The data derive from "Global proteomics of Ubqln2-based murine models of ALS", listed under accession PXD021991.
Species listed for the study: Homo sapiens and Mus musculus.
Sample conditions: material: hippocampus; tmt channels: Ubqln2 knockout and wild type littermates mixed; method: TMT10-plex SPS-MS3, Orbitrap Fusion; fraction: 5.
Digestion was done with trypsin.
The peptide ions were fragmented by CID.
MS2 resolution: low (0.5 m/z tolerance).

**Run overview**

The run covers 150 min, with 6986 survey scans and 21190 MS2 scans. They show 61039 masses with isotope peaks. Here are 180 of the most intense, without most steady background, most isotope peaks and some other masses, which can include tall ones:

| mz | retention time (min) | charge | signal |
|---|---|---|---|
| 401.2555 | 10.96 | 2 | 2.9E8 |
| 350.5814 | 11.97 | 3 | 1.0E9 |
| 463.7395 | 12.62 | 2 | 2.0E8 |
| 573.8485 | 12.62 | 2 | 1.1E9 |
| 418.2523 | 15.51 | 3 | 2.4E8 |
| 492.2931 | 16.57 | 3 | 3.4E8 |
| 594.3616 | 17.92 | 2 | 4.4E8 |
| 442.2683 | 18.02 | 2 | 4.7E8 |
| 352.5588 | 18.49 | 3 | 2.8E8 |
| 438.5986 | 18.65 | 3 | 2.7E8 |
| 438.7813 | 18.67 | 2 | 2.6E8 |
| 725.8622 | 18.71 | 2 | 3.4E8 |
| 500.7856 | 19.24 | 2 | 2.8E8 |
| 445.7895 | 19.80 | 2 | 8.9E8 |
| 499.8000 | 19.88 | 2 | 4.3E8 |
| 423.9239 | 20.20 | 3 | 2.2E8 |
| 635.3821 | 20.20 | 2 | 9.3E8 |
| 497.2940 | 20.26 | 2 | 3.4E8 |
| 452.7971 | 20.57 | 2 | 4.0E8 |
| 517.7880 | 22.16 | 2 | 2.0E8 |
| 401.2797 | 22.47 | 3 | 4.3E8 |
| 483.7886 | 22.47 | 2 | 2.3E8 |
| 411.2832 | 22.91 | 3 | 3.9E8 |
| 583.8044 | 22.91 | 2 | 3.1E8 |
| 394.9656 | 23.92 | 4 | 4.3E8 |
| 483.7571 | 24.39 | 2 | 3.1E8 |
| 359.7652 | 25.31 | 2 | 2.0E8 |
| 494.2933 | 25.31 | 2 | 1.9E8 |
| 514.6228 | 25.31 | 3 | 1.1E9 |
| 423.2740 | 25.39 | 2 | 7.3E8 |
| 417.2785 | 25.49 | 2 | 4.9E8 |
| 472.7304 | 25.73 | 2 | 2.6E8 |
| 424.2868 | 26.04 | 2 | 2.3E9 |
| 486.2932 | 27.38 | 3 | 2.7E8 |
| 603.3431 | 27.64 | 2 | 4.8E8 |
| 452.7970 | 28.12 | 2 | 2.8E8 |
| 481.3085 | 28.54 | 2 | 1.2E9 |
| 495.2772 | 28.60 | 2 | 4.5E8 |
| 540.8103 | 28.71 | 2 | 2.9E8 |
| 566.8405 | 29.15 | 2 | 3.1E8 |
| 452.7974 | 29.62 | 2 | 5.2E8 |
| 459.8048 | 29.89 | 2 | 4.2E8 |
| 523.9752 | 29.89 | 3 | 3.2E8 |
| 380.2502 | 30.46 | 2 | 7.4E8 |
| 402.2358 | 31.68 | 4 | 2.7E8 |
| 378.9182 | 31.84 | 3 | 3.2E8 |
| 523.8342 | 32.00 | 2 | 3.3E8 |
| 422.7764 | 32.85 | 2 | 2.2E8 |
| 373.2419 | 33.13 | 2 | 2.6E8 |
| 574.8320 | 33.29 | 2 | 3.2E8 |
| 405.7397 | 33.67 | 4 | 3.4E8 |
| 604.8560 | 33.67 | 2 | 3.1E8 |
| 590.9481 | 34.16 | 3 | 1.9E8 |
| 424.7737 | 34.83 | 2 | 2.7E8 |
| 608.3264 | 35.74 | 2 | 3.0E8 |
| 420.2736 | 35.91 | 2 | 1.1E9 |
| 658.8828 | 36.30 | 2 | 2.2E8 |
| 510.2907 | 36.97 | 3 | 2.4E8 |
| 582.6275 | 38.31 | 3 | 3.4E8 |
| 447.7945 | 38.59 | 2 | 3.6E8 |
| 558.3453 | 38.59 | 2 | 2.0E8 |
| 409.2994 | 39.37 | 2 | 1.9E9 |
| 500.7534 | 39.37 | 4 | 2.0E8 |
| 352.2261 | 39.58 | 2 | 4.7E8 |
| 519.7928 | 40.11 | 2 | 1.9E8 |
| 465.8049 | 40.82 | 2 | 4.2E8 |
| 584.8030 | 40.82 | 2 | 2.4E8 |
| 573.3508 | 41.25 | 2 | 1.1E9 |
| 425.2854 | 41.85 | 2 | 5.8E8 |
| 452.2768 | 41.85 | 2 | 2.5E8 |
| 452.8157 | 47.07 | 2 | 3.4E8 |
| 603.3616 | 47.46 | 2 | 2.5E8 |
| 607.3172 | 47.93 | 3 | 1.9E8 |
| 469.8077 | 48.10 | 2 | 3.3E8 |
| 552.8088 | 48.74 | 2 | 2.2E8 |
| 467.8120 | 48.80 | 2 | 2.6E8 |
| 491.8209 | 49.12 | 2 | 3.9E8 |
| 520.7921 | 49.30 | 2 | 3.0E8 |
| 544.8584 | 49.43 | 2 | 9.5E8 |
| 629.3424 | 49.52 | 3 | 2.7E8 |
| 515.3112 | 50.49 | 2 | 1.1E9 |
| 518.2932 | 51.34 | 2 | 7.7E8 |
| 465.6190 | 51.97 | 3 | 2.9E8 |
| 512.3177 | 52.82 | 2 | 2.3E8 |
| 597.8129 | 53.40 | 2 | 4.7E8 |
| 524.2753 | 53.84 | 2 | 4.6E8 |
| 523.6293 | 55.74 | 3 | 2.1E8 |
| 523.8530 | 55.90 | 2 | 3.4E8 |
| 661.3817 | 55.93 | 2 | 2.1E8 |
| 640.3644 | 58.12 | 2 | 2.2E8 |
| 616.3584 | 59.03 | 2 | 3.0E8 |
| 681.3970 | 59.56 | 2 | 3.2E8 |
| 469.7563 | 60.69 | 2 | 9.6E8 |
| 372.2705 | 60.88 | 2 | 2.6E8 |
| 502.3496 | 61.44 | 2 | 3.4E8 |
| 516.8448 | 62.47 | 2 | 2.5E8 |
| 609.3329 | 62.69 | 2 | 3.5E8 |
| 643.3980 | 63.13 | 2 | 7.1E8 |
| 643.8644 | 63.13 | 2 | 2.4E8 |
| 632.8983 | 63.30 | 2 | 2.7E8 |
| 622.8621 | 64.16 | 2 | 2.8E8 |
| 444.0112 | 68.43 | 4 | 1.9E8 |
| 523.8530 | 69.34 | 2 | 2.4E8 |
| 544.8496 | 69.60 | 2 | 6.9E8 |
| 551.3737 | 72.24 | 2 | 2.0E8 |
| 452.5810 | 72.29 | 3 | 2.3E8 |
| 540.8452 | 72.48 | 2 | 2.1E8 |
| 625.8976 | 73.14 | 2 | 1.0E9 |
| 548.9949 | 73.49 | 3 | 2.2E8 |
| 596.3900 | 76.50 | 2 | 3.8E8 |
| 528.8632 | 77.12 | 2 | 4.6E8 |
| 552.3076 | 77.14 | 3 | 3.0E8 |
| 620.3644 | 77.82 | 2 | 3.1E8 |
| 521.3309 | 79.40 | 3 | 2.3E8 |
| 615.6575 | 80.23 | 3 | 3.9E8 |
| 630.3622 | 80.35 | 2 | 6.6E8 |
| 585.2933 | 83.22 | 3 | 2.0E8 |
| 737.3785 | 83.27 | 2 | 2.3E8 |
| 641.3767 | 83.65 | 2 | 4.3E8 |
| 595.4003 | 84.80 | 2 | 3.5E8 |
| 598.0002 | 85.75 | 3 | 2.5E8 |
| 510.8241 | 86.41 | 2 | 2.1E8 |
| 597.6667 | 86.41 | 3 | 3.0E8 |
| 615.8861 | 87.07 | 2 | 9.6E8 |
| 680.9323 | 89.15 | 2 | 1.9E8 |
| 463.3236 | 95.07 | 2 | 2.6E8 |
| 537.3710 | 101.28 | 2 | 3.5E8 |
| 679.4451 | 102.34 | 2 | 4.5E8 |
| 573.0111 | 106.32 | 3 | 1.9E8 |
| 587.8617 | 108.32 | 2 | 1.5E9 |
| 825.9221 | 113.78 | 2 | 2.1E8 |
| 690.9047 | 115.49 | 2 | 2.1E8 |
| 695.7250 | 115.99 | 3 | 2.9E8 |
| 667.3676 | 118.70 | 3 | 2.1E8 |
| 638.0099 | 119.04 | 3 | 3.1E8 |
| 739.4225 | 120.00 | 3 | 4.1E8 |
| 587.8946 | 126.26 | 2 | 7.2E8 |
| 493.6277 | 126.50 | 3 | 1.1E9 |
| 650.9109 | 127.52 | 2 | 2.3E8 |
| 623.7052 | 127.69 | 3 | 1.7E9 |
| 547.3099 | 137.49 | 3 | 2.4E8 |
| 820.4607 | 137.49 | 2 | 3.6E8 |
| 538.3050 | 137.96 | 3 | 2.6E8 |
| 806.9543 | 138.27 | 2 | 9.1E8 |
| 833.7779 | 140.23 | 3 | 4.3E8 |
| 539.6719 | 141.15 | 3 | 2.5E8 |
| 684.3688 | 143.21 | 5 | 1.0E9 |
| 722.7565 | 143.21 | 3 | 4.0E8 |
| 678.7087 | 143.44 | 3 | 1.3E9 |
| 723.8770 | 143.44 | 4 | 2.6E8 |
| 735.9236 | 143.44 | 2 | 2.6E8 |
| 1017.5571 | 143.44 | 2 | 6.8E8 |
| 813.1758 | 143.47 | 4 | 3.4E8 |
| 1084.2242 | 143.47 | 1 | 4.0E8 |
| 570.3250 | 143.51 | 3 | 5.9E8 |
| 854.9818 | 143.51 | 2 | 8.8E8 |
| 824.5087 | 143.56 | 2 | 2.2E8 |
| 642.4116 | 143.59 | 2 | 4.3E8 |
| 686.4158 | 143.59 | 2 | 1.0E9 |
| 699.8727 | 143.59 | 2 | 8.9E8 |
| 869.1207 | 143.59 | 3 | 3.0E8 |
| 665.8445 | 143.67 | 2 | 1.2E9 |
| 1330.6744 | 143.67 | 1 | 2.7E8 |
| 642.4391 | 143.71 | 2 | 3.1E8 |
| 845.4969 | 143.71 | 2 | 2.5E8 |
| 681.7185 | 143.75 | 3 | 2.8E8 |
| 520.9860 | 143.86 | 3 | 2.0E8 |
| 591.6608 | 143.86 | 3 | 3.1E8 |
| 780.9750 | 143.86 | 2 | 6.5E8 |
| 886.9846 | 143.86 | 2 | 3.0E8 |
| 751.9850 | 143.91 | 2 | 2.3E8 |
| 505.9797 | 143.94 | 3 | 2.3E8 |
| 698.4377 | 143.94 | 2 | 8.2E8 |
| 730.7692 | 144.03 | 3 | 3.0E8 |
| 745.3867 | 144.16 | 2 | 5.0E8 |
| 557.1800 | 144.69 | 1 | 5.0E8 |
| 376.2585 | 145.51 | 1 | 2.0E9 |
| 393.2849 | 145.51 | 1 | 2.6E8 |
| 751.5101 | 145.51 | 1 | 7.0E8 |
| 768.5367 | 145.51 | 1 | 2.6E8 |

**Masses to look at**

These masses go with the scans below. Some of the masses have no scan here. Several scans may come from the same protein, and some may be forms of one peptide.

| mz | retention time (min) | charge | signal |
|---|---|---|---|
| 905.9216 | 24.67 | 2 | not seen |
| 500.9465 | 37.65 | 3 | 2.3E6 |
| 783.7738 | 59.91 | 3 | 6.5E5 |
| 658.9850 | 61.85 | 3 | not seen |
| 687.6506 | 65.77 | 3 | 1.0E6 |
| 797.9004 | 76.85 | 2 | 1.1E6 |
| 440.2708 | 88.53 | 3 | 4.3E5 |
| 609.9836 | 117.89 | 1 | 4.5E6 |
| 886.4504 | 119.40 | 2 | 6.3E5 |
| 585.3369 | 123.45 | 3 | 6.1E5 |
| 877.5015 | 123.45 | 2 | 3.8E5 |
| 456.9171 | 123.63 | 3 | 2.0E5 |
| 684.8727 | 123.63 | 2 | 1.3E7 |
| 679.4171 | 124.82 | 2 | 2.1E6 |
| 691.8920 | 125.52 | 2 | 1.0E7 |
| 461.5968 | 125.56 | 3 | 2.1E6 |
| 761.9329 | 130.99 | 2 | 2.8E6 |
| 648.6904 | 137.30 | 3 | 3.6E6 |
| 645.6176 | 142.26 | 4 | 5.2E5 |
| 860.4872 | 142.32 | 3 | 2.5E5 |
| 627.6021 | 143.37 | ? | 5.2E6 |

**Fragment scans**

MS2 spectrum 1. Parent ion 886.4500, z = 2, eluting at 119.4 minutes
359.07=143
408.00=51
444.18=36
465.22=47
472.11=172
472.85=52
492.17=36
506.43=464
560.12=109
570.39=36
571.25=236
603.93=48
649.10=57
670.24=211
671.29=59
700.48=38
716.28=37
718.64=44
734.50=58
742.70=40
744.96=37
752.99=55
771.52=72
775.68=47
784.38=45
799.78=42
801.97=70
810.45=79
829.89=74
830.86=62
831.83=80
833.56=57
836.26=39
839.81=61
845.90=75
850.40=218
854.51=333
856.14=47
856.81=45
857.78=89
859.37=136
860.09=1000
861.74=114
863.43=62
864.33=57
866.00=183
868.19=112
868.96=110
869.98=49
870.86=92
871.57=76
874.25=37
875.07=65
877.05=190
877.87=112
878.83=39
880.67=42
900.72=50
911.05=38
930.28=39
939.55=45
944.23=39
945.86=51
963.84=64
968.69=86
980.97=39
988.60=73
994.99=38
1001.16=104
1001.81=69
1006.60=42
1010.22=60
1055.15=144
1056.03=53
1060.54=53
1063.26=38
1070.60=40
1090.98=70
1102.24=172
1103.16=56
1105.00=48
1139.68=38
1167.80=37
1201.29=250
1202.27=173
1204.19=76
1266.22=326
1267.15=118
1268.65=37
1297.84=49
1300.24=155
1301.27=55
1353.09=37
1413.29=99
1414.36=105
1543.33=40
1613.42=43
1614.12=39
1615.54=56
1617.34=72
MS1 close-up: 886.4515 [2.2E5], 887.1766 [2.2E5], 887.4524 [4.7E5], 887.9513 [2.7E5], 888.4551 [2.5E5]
Annotated peaks: b1 359.07 | a2 444.18 | b2 472.11 | y4 506.43 | b3 571.25 | b4 670.24 | b4 13C 671.29 | b6-H2O 810.45 | p-H2O 2+ 877.05 | y7 944.23 | y8 1001.16 | y9 1102.24 | y9 13C 1103.16 | y10 1201.29 | y10 13C 1202.27 | b9 1266.22 | b9 13C 1267.15 | y11 1300.24 | y11 13C 1301.27 | y12 1413.29 | y12 13C 1414.36
Peptide: [+229.1629]-ELVVTGC[+57.0215]YDSMIR - 99%

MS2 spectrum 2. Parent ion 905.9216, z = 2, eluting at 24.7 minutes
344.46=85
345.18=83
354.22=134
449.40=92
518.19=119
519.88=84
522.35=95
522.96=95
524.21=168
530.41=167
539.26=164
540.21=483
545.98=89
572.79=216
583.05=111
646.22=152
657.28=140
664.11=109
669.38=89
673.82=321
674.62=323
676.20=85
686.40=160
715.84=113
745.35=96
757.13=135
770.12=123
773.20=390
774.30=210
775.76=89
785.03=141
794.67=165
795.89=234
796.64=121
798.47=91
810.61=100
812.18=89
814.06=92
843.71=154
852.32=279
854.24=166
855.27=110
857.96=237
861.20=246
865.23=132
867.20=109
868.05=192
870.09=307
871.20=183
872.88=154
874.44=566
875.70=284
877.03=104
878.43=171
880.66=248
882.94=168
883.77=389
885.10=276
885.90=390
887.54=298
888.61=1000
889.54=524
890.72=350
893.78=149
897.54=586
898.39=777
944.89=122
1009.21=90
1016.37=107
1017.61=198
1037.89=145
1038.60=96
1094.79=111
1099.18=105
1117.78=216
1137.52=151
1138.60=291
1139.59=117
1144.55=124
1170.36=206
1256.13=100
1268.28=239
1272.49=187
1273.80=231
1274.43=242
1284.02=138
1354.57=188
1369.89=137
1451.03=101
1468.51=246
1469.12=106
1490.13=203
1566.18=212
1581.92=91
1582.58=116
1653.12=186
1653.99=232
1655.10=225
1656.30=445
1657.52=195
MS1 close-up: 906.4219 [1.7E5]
Annotated peaks: y8 2+ 519.88 | y4 539.26 | b4-NH3 657.28 | b4 674.62 | a5 745.35 | b5 773.20 | b5 13C 774.30 | y8 1038.60 | y9 1137.52 | b9 1272.49
Peptide: [+229.1629]-NNSEVQNQEC[+57.0215]GFR - 90%

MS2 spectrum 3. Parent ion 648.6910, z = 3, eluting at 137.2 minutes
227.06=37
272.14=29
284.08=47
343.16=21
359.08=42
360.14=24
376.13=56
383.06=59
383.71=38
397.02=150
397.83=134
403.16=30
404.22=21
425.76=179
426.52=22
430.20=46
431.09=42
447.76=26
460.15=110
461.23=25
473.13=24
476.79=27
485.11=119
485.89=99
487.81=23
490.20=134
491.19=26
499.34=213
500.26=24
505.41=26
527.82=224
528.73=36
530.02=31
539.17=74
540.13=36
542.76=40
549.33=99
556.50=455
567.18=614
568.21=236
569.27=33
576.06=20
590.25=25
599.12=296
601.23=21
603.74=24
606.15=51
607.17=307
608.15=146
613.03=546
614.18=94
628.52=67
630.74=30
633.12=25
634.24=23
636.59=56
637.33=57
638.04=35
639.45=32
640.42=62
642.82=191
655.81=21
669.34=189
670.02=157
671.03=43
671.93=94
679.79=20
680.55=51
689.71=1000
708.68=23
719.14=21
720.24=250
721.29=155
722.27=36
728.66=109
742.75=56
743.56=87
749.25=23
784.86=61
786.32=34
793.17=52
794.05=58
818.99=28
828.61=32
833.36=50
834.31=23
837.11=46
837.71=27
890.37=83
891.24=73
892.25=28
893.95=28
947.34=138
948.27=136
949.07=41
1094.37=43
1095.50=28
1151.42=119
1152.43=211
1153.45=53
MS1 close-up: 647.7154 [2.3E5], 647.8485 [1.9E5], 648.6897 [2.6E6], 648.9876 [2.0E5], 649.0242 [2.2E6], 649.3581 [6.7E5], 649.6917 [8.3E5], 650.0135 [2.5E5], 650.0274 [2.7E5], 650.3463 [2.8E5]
Annotated peaks: b1 343.16 | y3 359.08 | b5 2+ 397.02 | b6 2+ 425.76 | b2 430.20 | y4 460.15 | y4 13C 461.23 | b7 2+ 499.34 | b8 2+ 527.82 | b9 2+ 556.50 | b3 567.18 | b3 13C 568.21 | y5 607.17 | y5 13C 608.15 | b10 2+ 613.03 | p-H2O 3+ 642.82 | b11 2+ 669.34 | y13 2+ 689.71 | y6 720.24 | b12 2+ 742.75 | y7 833.36 | y7 13C 834.31 | y8 890.37 | y9 947.34 | y10 1094.37 | y10 13C 1095.50 | y11 1151.42
Peptide: [+229.1629]-LSHPEGFGGLIFTSPR - 99%

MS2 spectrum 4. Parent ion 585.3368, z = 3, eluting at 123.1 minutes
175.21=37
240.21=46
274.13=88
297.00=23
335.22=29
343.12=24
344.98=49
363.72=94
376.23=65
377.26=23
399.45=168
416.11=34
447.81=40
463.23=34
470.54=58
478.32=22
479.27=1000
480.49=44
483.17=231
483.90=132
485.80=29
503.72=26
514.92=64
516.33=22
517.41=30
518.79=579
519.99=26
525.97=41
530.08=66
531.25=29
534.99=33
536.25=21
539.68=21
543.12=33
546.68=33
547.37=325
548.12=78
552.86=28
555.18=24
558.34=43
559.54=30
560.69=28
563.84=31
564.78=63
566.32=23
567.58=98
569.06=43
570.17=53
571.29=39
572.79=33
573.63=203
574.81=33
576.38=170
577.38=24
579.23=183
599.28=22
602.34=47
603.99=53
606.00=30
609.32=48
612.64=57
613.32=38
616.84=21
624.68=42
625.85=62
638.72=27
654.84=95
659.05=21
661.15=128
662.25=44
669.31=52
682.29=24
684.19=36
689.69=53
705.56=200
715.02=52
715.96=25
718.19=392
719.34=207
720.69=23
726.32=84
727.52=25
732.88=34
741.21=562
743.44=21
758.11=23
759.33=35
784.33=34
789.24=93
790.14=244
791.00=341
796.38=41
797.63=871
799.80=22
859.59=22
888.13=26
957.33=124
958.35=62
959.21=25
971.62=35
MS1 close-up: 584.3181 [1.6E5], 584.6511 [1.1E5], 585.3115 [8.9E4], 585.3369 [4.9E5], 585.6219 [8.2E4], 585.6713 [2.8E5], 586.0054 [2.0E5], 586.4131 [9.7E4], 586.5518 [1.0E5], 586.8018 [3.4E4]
Annotated peaks: y2 274.13 | b1 343.12 | b5 2+ 363.72 | y4 416.11 | y10 2+ 479.27 | b8 2+ 483.17 | b9 2+ 518.79 | y5 530.08 | y5 13C 531.25 | b10 2+ 547.37 | b3 570.17 | p-H2O 3+ 579.23 | y6 661.15 | y6 13C 662.25 | b4 669.31 | b13 2+ 705.56 | y7 718.19 | y7 13C 719.34 | b5 726.32 | b14 2+ 741.21 | y8 789.24 | b15 2+ 790.14 | y10 957.33 | y10 13C 958.35
Peptide: [+229.1629]-ILNVGAPAAGMNAAVR - 99%

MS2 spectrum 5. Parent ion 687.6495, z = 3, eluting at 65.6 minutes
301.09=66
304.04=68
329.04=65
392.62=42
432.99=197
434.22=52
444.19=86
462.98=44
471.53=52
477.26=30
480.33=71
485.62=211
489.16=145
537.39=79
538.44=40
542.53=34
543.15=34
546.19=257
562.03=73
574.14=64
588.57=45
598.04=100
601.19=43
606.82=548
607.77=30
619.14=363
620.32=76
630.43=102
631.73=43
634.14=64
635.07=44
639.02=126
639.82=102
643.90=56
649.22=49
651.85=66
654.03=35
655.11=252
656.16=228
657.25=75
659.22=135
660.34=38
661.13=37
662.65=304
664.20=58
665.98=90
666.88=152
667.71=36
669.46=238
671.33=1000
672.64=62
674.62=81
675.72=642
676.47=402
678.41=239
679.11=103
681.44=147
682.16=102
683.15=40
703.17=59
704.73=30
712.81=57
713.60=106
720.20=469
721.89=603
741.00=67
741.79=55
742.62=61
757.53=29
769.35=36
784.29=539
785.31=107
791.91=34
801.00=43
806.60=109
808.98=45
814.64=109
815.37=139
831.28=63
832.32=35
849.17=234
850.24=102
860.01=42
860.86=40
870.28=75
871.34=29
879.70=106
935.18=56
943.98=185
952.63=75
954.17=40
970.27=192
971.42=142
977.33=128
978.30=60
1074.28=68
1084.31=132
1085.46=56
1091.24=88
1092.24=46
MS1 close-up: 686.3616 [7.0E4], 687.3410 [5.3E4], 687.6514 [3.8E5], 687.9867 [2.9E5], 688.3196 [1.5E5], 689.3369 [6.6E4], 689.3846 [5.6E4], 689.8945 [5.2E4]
Annotated peaks: a1 301.09 | y2 304.04 | b1 329.04 | y3 432.99 | b2 444.19 | y8 2+ 489.16 | y9 2+ 546.19 | y4 562.03 | b8 2+ 606.82 | y5 619.14 | y5 13C 620.32 | y10 2+ 639.02 | b9 2+ 671.33 | p-H2O 3+ 681.44 | y6 720.20 | b10 2+ 721.89 | b5 784.29 | b5 13C 785.31 | b12 2+ 814.64 | y7 849.17 | y7 13C 850.24 | b13 2+ 879.70 | b14 2+ 943.98 | b6 970.27 | b6 13C 971.42 | y8 977.33 | y8 13C 978.30 | b7 1084.31 | b7 13C 1085.46 | y9 1091.24 | y9 13C 1092.24
Peptide: [+229.1629]-VDPDQWNQETGEEER - 99%

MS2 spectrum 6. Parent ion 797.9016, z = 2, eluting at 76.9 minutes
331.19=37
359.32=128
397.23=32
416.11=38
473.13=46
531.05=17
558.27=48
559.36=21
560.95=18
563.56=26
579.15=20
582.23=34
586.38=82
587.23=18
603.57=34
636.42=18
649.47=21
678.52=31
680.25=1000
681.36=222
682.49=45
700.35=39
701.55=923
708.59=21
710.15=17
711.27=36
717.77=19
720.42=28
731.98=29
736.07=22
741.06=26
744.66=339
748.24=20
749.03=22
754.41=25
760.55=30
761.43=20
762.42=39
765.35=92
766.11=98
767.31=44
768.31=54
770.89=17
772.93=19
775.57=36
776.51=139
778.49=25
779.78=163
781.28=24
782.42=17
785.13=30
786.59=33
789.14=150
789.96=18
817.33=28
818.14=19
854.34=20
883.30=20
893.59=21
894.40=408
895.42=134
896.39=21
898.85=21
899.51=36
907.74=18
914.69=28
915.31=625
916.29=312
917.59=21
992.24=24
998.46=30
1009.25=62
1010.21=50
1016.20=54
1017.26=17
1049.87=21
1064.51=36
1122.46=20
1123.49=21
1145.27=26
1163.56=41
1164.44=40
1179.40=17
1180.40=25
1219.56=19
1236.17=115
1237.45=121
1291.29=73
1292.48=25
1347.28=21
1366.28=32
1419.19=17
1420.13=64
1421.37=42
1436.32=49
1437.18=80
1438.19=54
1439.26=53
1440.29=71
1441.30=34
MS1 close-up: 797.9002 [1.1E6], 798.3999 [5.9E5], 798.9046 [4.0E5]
Annotated peaks: a1 331.19 | b1 359.32 | b2 416.11 | b3 473.13 | a4 558.27 | y4 579.15 | b4 586.38 | b4 13C 587.23 | y5 680.25 | y5 13C 681.36 | b5 701.55 | y7 894.40 | y7 13C 895.42 | b7 915.31 | b7 13C 916.29 | y8-NH3 992.24 | b8-H2O 998.46 | y8 1009.25 | y8 13C 1010.21 | y9 1122.46 | b9 1163.56 | y11 1236.17
Peptide: [+229.1629]-EGGIDVDTFQER - 99%

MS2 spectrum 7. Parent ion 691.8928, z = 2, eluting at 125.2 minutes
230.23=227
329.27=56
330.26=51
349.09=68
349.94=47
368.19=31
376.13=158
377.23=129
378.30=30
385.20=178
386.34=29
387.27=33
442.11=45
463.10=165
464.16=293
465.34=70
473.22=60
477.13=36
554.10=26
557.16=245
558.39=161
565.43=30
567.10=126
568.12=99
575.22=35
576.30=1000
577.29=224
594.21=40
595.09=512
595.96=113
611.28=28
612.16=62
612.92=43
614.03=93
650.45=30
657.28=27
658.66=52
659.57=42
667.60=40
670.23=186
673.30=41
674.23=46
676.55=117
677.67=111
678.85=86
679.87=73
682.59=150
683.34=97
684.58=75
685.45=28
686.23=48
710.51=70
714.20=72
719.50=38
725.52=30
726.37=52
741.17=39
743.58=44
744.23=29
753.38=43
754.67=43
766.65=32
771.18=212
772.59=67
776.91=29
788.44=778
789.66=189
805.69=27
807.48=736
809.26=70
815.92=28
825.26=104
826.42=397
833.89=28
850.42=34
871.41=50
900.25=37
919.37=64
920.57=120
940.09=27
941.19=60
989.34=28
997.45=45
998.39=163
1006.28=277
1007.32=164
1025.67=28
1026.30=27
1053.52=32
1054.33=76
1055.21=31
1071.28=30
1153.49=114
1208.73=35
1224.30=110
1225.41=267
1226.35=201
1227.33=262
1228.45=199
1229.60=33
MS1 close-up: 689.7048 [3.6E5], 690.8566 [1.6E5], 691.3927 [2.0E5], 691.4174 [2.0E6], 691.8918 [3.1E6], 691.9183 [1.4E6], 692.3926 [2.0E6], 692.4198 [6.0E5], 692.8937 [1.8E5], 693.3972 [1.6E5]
Annotated peaks: a1 349.09 | y1 376.13 | y2 463.10 | b2 464.16 | b2 13C 465.34 | a3 567.10 | y3 576.30 | b3 595.09 | b3 13C 595.96 | y4-H2O 673.30 | p-H2O 2+ 682.59 | y5 788.44 | b5 807.48 | y6 919.37 | b6 920.57 | y7 1006.28
Peptide: [+229.1629]-FSMPDLSK[+229.1629] - 99%

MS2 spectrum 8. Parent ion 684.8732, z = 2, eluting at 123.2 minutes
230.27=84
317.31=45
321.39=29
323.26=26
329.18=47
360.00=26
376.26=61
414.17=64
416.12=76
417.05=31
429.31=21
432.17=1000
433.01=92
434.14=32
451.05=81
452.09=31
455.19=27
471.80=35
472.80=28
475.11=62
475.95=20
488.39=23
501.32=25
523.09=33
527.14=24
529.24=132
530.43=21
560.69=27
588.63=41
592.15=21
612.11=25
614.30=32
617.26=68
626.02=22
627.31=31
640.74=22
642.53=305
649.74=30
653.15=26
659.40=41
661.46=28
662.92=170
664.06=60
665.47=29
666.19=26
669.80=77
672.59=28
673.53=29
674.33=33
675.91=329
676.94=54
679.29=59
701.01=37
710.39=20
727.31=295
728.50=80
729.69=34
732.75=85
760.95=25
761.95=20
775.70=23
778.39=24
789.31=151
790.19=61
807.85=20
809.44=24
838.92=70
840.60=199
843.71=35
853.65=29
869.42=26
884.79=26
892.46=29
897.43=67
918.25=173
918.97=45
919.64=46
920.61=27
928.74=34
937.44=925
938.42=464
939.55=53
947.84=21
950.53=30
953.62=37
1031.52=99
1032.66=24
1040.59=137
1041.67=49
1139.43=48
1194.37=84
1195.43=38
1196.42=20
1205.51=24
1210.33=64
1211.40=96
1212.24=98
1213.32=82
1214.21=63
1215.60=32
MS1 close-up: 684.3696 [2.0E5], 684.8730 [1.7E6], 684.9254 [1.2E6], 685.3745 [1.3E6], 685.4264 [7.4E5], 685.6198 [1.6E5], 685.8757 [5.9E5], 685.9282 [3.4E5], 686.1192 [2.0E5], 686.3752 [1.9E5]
Annotated peaks: b2-H2O 414.17 | b2 432.17 | b2 13C 433.01 | y3 451.05 | y3 13C 452.09 | b3 529.24 | b3 13C 530.43 | p-H2O 2+ 675.91 | b5 789.31 | b5 13C 790.19 | y6 840.60 | b6 918.25 | y7 937.44 | y7 13C 938.42 | b7 1031.52 | b7 13C 1032.66 | b8 1194.37 | b8 13C 1195.43
Peptide: [+229.1629]-SDPFLELYR - 99%

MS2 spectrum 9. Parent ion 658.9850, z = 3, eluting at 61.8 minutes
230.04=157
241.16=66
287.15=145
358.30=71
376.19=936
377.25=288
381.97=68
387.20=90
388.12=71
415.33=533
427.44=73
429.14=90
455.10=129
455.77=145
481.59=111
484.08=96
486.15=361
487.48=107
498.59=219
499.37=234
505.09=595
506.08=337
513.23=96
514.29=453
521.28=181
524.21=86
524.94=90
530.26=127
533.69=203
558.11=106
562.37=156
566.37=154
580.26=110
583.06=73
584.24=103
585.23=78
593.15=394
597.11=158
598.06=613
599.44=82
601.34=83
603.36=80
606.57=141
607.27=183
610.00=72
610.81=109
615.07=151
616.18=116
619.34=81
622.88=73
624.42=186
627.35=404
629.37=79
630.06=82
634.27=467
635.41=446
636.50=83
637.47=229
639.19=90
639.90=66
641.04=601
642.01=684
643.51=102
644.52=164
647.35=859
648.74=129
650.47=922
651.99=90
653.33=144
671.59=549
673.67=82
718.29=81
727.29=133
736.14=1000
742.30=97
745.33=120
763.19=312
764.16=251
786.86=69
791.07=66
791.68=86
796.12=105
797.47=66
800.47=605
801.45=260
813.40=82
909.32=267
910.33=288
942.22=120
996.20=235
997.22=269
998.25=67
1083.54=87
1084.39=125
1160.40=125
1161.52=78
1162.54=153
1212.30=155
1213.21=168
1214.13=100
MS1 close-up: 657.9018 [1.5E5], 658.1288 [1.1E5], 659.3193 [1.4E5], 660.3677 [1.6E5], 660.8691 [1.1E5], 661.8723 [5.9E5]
Annotated peaks: b1 287.15 | y1 376.19 | y1 13C 377.25 | b6 2+ 455.10 | b7 2+ 498.59 | y2 505.09 | b3 521.28 | y3 634.27 | b10 2+ 671.59 | b11 2+ 736.14 | y4-H2O 745.33 | y4 763.19 | b12 2+ 800.47 | b6 909.32
Peptide: [+229.1629]-GAYC[+57.0215]DLSSEEEEK[+229.1629] - 99%

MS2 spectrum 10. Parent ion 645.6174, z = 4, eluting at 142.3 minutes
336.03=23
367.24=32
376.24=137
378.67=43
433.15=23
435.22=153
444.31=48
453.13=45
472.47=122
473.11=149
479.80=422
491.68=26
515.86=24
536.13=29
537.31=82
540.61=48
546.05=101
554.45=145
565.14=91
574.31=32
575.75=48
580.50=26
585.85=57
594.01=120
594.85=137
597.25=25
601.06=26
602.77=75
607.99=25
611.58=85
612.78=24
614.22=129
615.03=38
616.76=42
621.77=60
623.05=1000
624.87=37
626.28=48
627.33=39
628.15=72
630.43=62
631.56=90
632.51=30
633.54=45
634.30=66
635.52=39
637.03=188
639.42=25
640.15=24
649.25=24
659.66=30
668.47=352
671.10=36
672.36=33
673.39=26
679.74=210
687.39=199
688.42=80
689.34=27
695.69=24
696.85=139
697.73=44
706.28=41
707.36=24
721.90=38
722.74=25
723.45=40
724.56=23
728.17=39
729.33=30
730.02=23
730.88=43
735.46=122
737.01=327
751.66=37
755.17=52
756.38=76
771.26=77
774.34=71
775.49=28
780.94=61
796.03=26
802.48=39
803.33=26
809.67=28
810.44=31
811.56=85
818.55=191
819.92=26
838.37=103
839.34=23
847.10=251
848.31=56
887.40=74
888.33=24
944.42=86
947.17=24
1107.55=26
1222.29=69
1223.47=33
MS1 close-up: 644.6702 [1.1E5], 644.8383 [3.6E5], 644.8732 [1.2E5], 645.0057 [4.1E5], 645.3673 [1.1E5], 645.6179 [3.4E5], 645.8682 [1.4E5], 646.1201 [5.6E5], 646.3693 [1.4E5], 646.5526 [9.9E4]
Annotated peaks: y1 376.24 | y4 2+ 479.80 | y5 2+ 537.31 | b8 2+ 554.45 | y11 3+ 565.14 | b3 574.31 | y7 2+ 623.05 | b10 2+ 668.47 | y8 2+ 679.74 | b4 687.39 | b4 13C 688.42 | b11 2+ 696.85 | y9 2+ 737.01 | b5 774.34 | b5 13C 775.49 | b13 2+ 811.56 | y10 2+ 818.55 | y11 2+ 847.10 | b6 887.40 | b6 13C 888.33 | b7 944.42 | b8 1107.55
Peptide: [+229.1629]-AC[+57.0215]LISLGYDIGNDPQK[+229.1629]K[+229.1629] - 99%

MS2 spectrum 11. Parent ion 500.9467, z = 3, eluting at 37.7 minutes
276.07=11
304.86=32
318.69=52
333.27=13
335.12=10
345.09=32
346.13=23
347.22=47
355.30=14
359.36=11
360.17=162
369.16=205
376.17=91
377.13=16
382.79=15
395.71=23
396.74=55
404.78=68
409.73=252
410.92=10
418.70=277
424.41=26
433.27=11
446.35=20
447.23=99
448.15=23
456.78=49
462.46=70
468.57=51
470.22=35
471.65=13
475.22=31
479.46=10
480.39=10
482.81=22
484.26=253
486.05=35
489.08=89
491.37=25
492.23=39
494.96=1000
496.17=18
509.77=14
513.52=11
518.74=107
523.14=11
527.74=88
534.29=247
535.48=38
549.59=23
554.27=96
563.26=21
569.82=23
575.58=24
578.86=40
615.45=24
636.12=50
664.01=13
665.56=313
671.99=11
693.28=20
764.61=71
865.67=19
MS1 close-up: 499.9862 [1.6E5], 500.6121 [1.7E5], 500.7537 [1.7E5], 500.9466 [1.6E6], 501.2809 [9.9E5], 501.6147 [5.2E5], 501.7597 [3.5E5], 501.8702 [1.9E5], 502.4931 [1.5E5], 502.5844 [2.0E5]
Annotated peaks: b1 345.09 | b5-H2O 2+ 360.17 | b5 2+ 369.16 | y1 376.17 | y1 13C 377.13 | b6-H2O 2+ 409.73 | b6 2+ 418.70 | y2 447.23 | y2 13C 448.15 | b7 2+ 484.26 | p-H2O 3+ 494.96 | b8-H2O 2+ 518.74 | b8 2+ 527.74 | y3 534.29 | y3 13C 535.48 | b9-H2O 2+ 554.27 | b9 2+ 563.26 | y9 2+ 578.86 | y4 665.56
Peptide: [+229.1629]-DGPHTVMSAK[+229.1629] - 99%

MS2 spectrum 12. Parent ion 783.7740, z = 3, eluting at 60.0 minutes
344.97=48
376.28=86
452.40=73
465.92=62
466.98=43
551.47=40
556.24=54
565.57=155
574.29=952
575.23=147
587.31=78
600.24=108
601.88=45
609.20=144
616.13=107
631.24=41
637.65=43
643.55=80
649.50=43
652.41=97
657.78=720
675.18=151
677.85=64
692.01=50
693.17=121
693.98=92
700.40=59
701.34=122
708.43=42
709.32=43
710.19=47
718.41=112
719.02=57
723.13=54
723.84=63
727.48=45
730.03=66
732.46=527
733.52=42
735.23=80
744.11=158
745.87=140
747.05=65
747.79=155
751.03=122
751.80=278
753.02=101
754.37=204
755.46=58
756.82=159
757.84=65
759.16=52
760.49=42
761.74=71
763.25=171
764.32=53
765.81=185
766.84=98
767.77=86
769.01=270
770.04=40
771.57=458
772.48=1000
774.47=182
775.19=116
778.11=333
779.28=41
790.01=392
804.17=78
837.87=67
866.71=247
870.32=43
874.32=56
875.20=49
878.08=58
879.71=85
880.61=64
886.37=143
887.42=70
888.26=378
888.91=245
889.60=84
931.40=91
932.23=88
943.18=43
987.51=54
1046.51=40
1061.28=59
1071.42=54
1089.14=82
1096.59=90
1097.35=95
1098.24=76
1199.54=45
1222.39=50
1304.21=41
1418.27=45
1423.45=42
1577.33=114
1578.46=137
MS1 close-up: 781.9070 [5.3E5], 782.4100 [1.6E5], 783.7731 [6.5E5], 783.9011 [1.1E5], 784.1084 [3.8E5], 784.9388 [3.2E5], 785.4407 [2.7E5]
Annotated peaks: y1 376.28 | b7 2+ 565.57 | y3 574.29 | y3 13C 575.23 | b1 587.31 | b8 2+ 609.20 | b9-H2O 2+ 643.55 | b9 2+ or y10-H2O 2+ 652.41 | y4 675.18 | b2 700.40 | b10 2+ 732.46 | y5-H2O 754.37 | y5-H2O 13C 755.46 | y5 772.48 | p-H2O 3+ 778.11 | b12 2+ 837.87 | y6 886.37 | y6 13C 887.42 | b13 2+ 888.26 | b5 931.40 | b15 2+ 987.51 | y7 1046.51
Peptide: [+229.1629]-K[+229.1629]LGSSPTSSC[+57.0215]NPTPTK[+229.1629] - 99%

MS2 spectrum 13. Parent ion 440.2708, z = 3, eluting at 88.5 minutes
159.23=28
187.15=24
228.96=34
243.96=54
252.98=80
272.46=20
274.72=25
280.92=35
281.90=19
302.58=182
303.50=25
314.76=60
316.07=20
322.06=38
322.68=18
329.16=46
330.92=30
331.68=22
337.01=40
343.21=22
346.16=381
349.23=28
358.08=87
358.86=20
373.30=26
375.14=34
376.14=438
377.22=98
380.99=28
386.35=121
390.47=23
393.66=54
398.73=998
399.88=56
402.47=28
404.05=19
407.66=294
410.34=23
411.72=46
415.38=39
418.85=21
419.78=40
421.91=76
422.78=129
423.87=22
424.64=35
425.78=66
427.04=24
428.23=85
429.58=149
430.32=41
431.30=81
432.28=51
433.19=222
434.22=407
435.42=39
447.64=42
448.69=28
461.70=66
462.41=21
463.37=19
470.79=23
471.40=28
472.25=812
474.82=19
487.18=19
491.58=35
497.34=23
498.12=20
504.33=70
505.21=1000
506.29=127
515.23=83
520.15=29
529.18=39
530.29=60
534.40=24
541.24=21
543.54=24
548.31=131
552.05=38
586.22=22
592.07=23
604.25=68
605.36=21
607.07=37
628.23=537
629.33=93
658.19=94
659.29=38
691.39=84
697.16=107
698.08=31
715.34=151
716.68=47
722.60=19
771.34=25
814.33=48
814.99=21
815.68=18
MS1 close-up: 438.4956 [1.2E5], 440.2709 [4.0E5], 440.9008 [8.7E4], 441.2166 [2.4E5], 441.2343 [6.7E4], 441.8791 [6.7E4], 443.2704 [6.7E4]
Annotated peaks: y3 2+ 302.58 | y4 2+ 346.16 | b5 2+ 358.08 | y1 376.14 | y1 13C 377.22 | b6-H2O 2+ 398.73 | b6 2+ 407.66 | p-H2O 3+ 434.22 | b7 2+ 472.25 | y2 505.21 | y2 13C 506.29 | b3 515.23 | y3 604.25 | y3 13C 605.36 | b4 628.23 | b4 13C 629.33 | y4 691.39 | b5 715.34 | b6 814.33
Peptide: [+229.1629]-GDIISVEK[+229.1629] - 98%

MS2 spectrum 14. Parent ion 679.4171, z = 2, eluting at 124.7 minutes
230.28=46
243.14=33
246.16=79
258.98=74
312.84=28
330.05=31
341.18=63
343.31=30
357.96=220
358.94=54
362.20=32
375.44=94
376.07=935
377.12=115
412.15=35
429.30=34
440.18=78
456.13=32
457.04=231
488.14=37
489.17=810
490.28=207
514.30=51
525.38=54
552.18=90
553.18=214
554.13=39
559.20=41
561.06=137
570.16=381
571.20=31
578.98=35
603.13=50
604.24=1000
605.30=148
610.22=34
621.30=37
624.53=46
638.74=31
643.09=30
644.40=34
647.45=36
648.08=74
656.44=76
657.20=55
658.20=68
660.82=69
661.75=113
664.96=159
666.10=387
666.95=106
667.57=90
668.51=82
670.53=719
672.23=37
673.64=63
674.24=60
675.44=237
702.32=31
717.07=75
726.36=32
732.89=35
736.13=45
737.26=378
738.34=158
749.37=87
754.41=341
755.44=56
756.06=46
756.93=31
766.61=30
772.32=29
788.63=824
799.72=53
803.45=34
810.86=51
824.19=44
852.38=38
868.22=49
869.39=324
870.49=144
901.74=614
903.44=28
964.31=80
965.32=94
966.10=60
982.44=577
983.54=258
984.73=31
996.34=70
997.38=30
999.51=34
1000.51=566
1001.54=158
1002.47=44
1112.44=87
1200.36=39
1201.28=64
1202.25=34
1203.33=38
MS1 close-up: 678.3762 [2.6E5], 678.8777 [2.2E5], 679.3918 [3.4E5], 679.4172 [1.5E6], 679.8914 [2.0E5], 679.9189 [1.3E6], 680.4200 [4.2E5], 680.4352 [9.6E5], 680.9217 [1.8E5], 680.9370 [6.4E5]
Annotated peaks: b3 258.98 | a4 330.05 | b4 357.96 | b4 13C 358.94 | y1 376.07 | y1 13C 377.12 | b5 457.04 | y2 489.17 | y2 13C 490.28 | b6-H2O 552.18 | b6-NH3 553.18 | b6-NH3 13C 554.13 | b6 570.16 | b6 13C 571.20 | y3 604.24 | y3 13C 605.30 | p-H2O 2+ 670.53 | y4 675.44 | b8-NH3 737.26 | b8-NH3 13C 738.34 | b8 754.41 | b8 13C 755.44 | y5 788.63 | b9-NH3 852.38 | b9 869.39 | b9 13C 870.49 | y6 901.74 | b10-NH3 965.32 | b10 982.44 | b10 13C 983.54 | y7 1000.51 | y7 13C 1001.54
Peptide: NSGVVILADLK[+229.1629] - 99%

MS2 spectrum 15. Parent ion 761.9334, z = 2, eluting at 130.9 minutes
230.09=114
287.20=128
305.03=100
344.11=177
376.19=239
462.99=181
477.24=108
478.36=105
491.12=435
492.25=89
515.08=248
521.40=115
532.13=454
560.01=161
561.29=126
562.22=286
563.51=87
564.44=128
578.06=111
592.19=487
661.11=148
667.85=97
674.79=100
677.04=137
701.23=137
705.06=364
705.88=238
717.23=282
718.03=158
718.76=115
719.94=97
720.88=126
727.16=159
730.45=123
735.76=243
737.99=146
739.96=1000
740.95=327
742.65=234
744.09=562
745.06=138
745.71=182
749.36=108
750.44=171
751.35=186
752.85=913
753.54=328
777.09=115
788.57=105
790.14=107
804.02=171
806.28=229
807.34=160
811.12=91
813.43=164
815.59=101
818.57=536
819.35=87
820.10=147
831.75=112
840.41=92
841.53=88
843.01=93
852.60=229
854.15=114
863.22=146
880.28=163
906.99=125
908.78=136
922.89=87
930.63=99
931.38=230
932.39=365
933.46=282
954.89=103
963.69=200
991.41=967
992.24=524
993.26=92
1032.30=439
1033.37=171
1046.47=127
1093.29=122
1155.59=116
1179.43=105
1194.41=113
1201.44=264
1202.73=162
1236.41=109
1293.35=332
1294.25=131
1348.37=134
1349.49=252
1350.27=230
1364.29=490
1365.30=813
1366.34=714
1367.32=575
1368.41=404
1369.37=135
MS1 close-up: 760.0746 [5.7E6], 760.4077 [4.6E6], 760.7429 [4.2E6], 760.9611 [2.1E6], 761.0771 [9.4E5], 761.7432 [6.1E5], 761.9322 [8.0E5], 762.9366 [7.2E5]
Annotated peaks: y2-NH3 305.03 | b2 344.11 | b3 491.12 | b3 13C 492.25 | y4 532.13 | b4 592.19 | y6 717.23 | y6 13C 718.03 | p-H2O 2+ 752.85 | b6 806.28 | b7 863.22 | y8 931.38 | b8 991.41 | b8 13C 992.24 | y9 1032.30 | y9 13C 1033.37 | y10 1179.43 | b10 1201.44 | y11 1236.41
Peptide: [+229.1629]-GGFTLTGQPIFR - 99%

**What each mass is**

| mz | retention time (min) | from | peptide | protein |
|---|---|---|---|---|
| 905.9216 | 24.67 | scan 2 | [+229.1629]-NNSEVQNQEC[+57.0215]GFR | Ahi1 |
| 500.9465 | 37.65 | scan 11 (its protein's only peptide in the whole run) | [+229.1629]-DGPHTVMSAK[+229.1629] | Ncoa7 (rests on one peptide) |
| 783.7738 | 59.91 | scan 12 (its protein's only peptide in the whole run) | [+229.1629]-K[+229.1629]LGSSPTSSC[+57.0215]NPTPTK[+229.1629] | Specc1 (rests on one peptide) |
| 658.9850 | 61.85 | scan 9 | [+229.1629]-GAYC[+57.0215]DLSSEEEEK[+229.1629] | Rnf113a2 |
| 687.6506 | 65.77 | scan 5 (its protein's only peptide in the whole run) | [+229.1629]-VDPDQWNQETGEEER | Il1rapl1 (rests on one peptide) |
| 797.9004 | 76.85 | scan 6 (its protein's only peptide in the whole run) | [+229.1629]-EGGIDVDTFQER | Gtf2e1 (rests on one peptide) |
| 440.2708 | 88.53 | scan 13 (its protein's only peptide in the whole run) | [+229.1629]-GDIISVEK[+229.1629] | Ilkap (rests on one peptide) |
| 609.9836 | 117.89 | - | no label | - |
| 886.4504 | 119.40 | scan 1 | [+229.1629]-ELVVTGC[+57.0215]YDSMIR | Ahi1 |
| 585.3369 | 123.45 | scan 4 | [+229.1629]-ILNVGAPAAGMNAAVR | Pfkl |
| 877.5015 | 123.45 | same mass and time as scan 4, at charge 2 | [+229.1629]-ILNVGAPAAGMNAAVR | Pfkl |
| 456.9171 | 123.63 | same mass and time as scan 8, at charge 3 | [+229.1629]-SDPFLELYR | Cpne7 |
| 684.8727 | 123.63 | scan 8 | [+229.1629]-SDPFLELYR | Cpne7 |
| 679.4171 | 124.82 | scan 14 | NSGVVILADLK[+229.1629] | Cpne7 |
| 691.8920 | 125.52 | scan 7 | [+229.1629]-FSMPDLSK[+229.1629] | Prickle2 |
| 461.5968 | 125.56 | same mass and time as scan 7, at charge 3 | [+229.1629]-FSMPDLSK[+229.1629] | Prickle2 |
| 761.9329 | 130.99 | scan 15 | [+229.1629]-GGFTLTGQPIFR | Slc8a1 |
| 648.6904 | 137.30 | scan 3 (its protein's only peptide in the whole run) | [+229.1629]-LSHPEGFGGLIFTSPR | Uros (rests on one peptide) |
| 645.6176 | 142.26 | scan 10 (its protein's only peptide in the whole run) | [+229.1629]-AC[+57.0215]LISLGYDIGNDPQK[+229.1629]K[+229.1629] | ACTN1 (rests on one peptide) |
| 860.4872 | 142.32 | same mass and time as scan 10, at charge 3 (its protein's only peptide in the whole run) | [+229.1629]-AC[+57.0215]LISLGYDIGNDPQK[+229.1629]K[+229.1629] | ACTN1 (rests on one peptide) |
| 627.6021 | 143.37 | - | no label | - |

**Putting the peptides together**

- Scans 1 and 2: 2 peptides of Jouberin (Ahi1, Q8K3E5). These scans cover residues 310-322 and 561-573 of its 1047 residues.
- Scans 8 and 14: 2 peptides of Copine-7 (Cpne7, Q0VE82). These scans cover residues 173-181 and 278-288 of its 557 residues.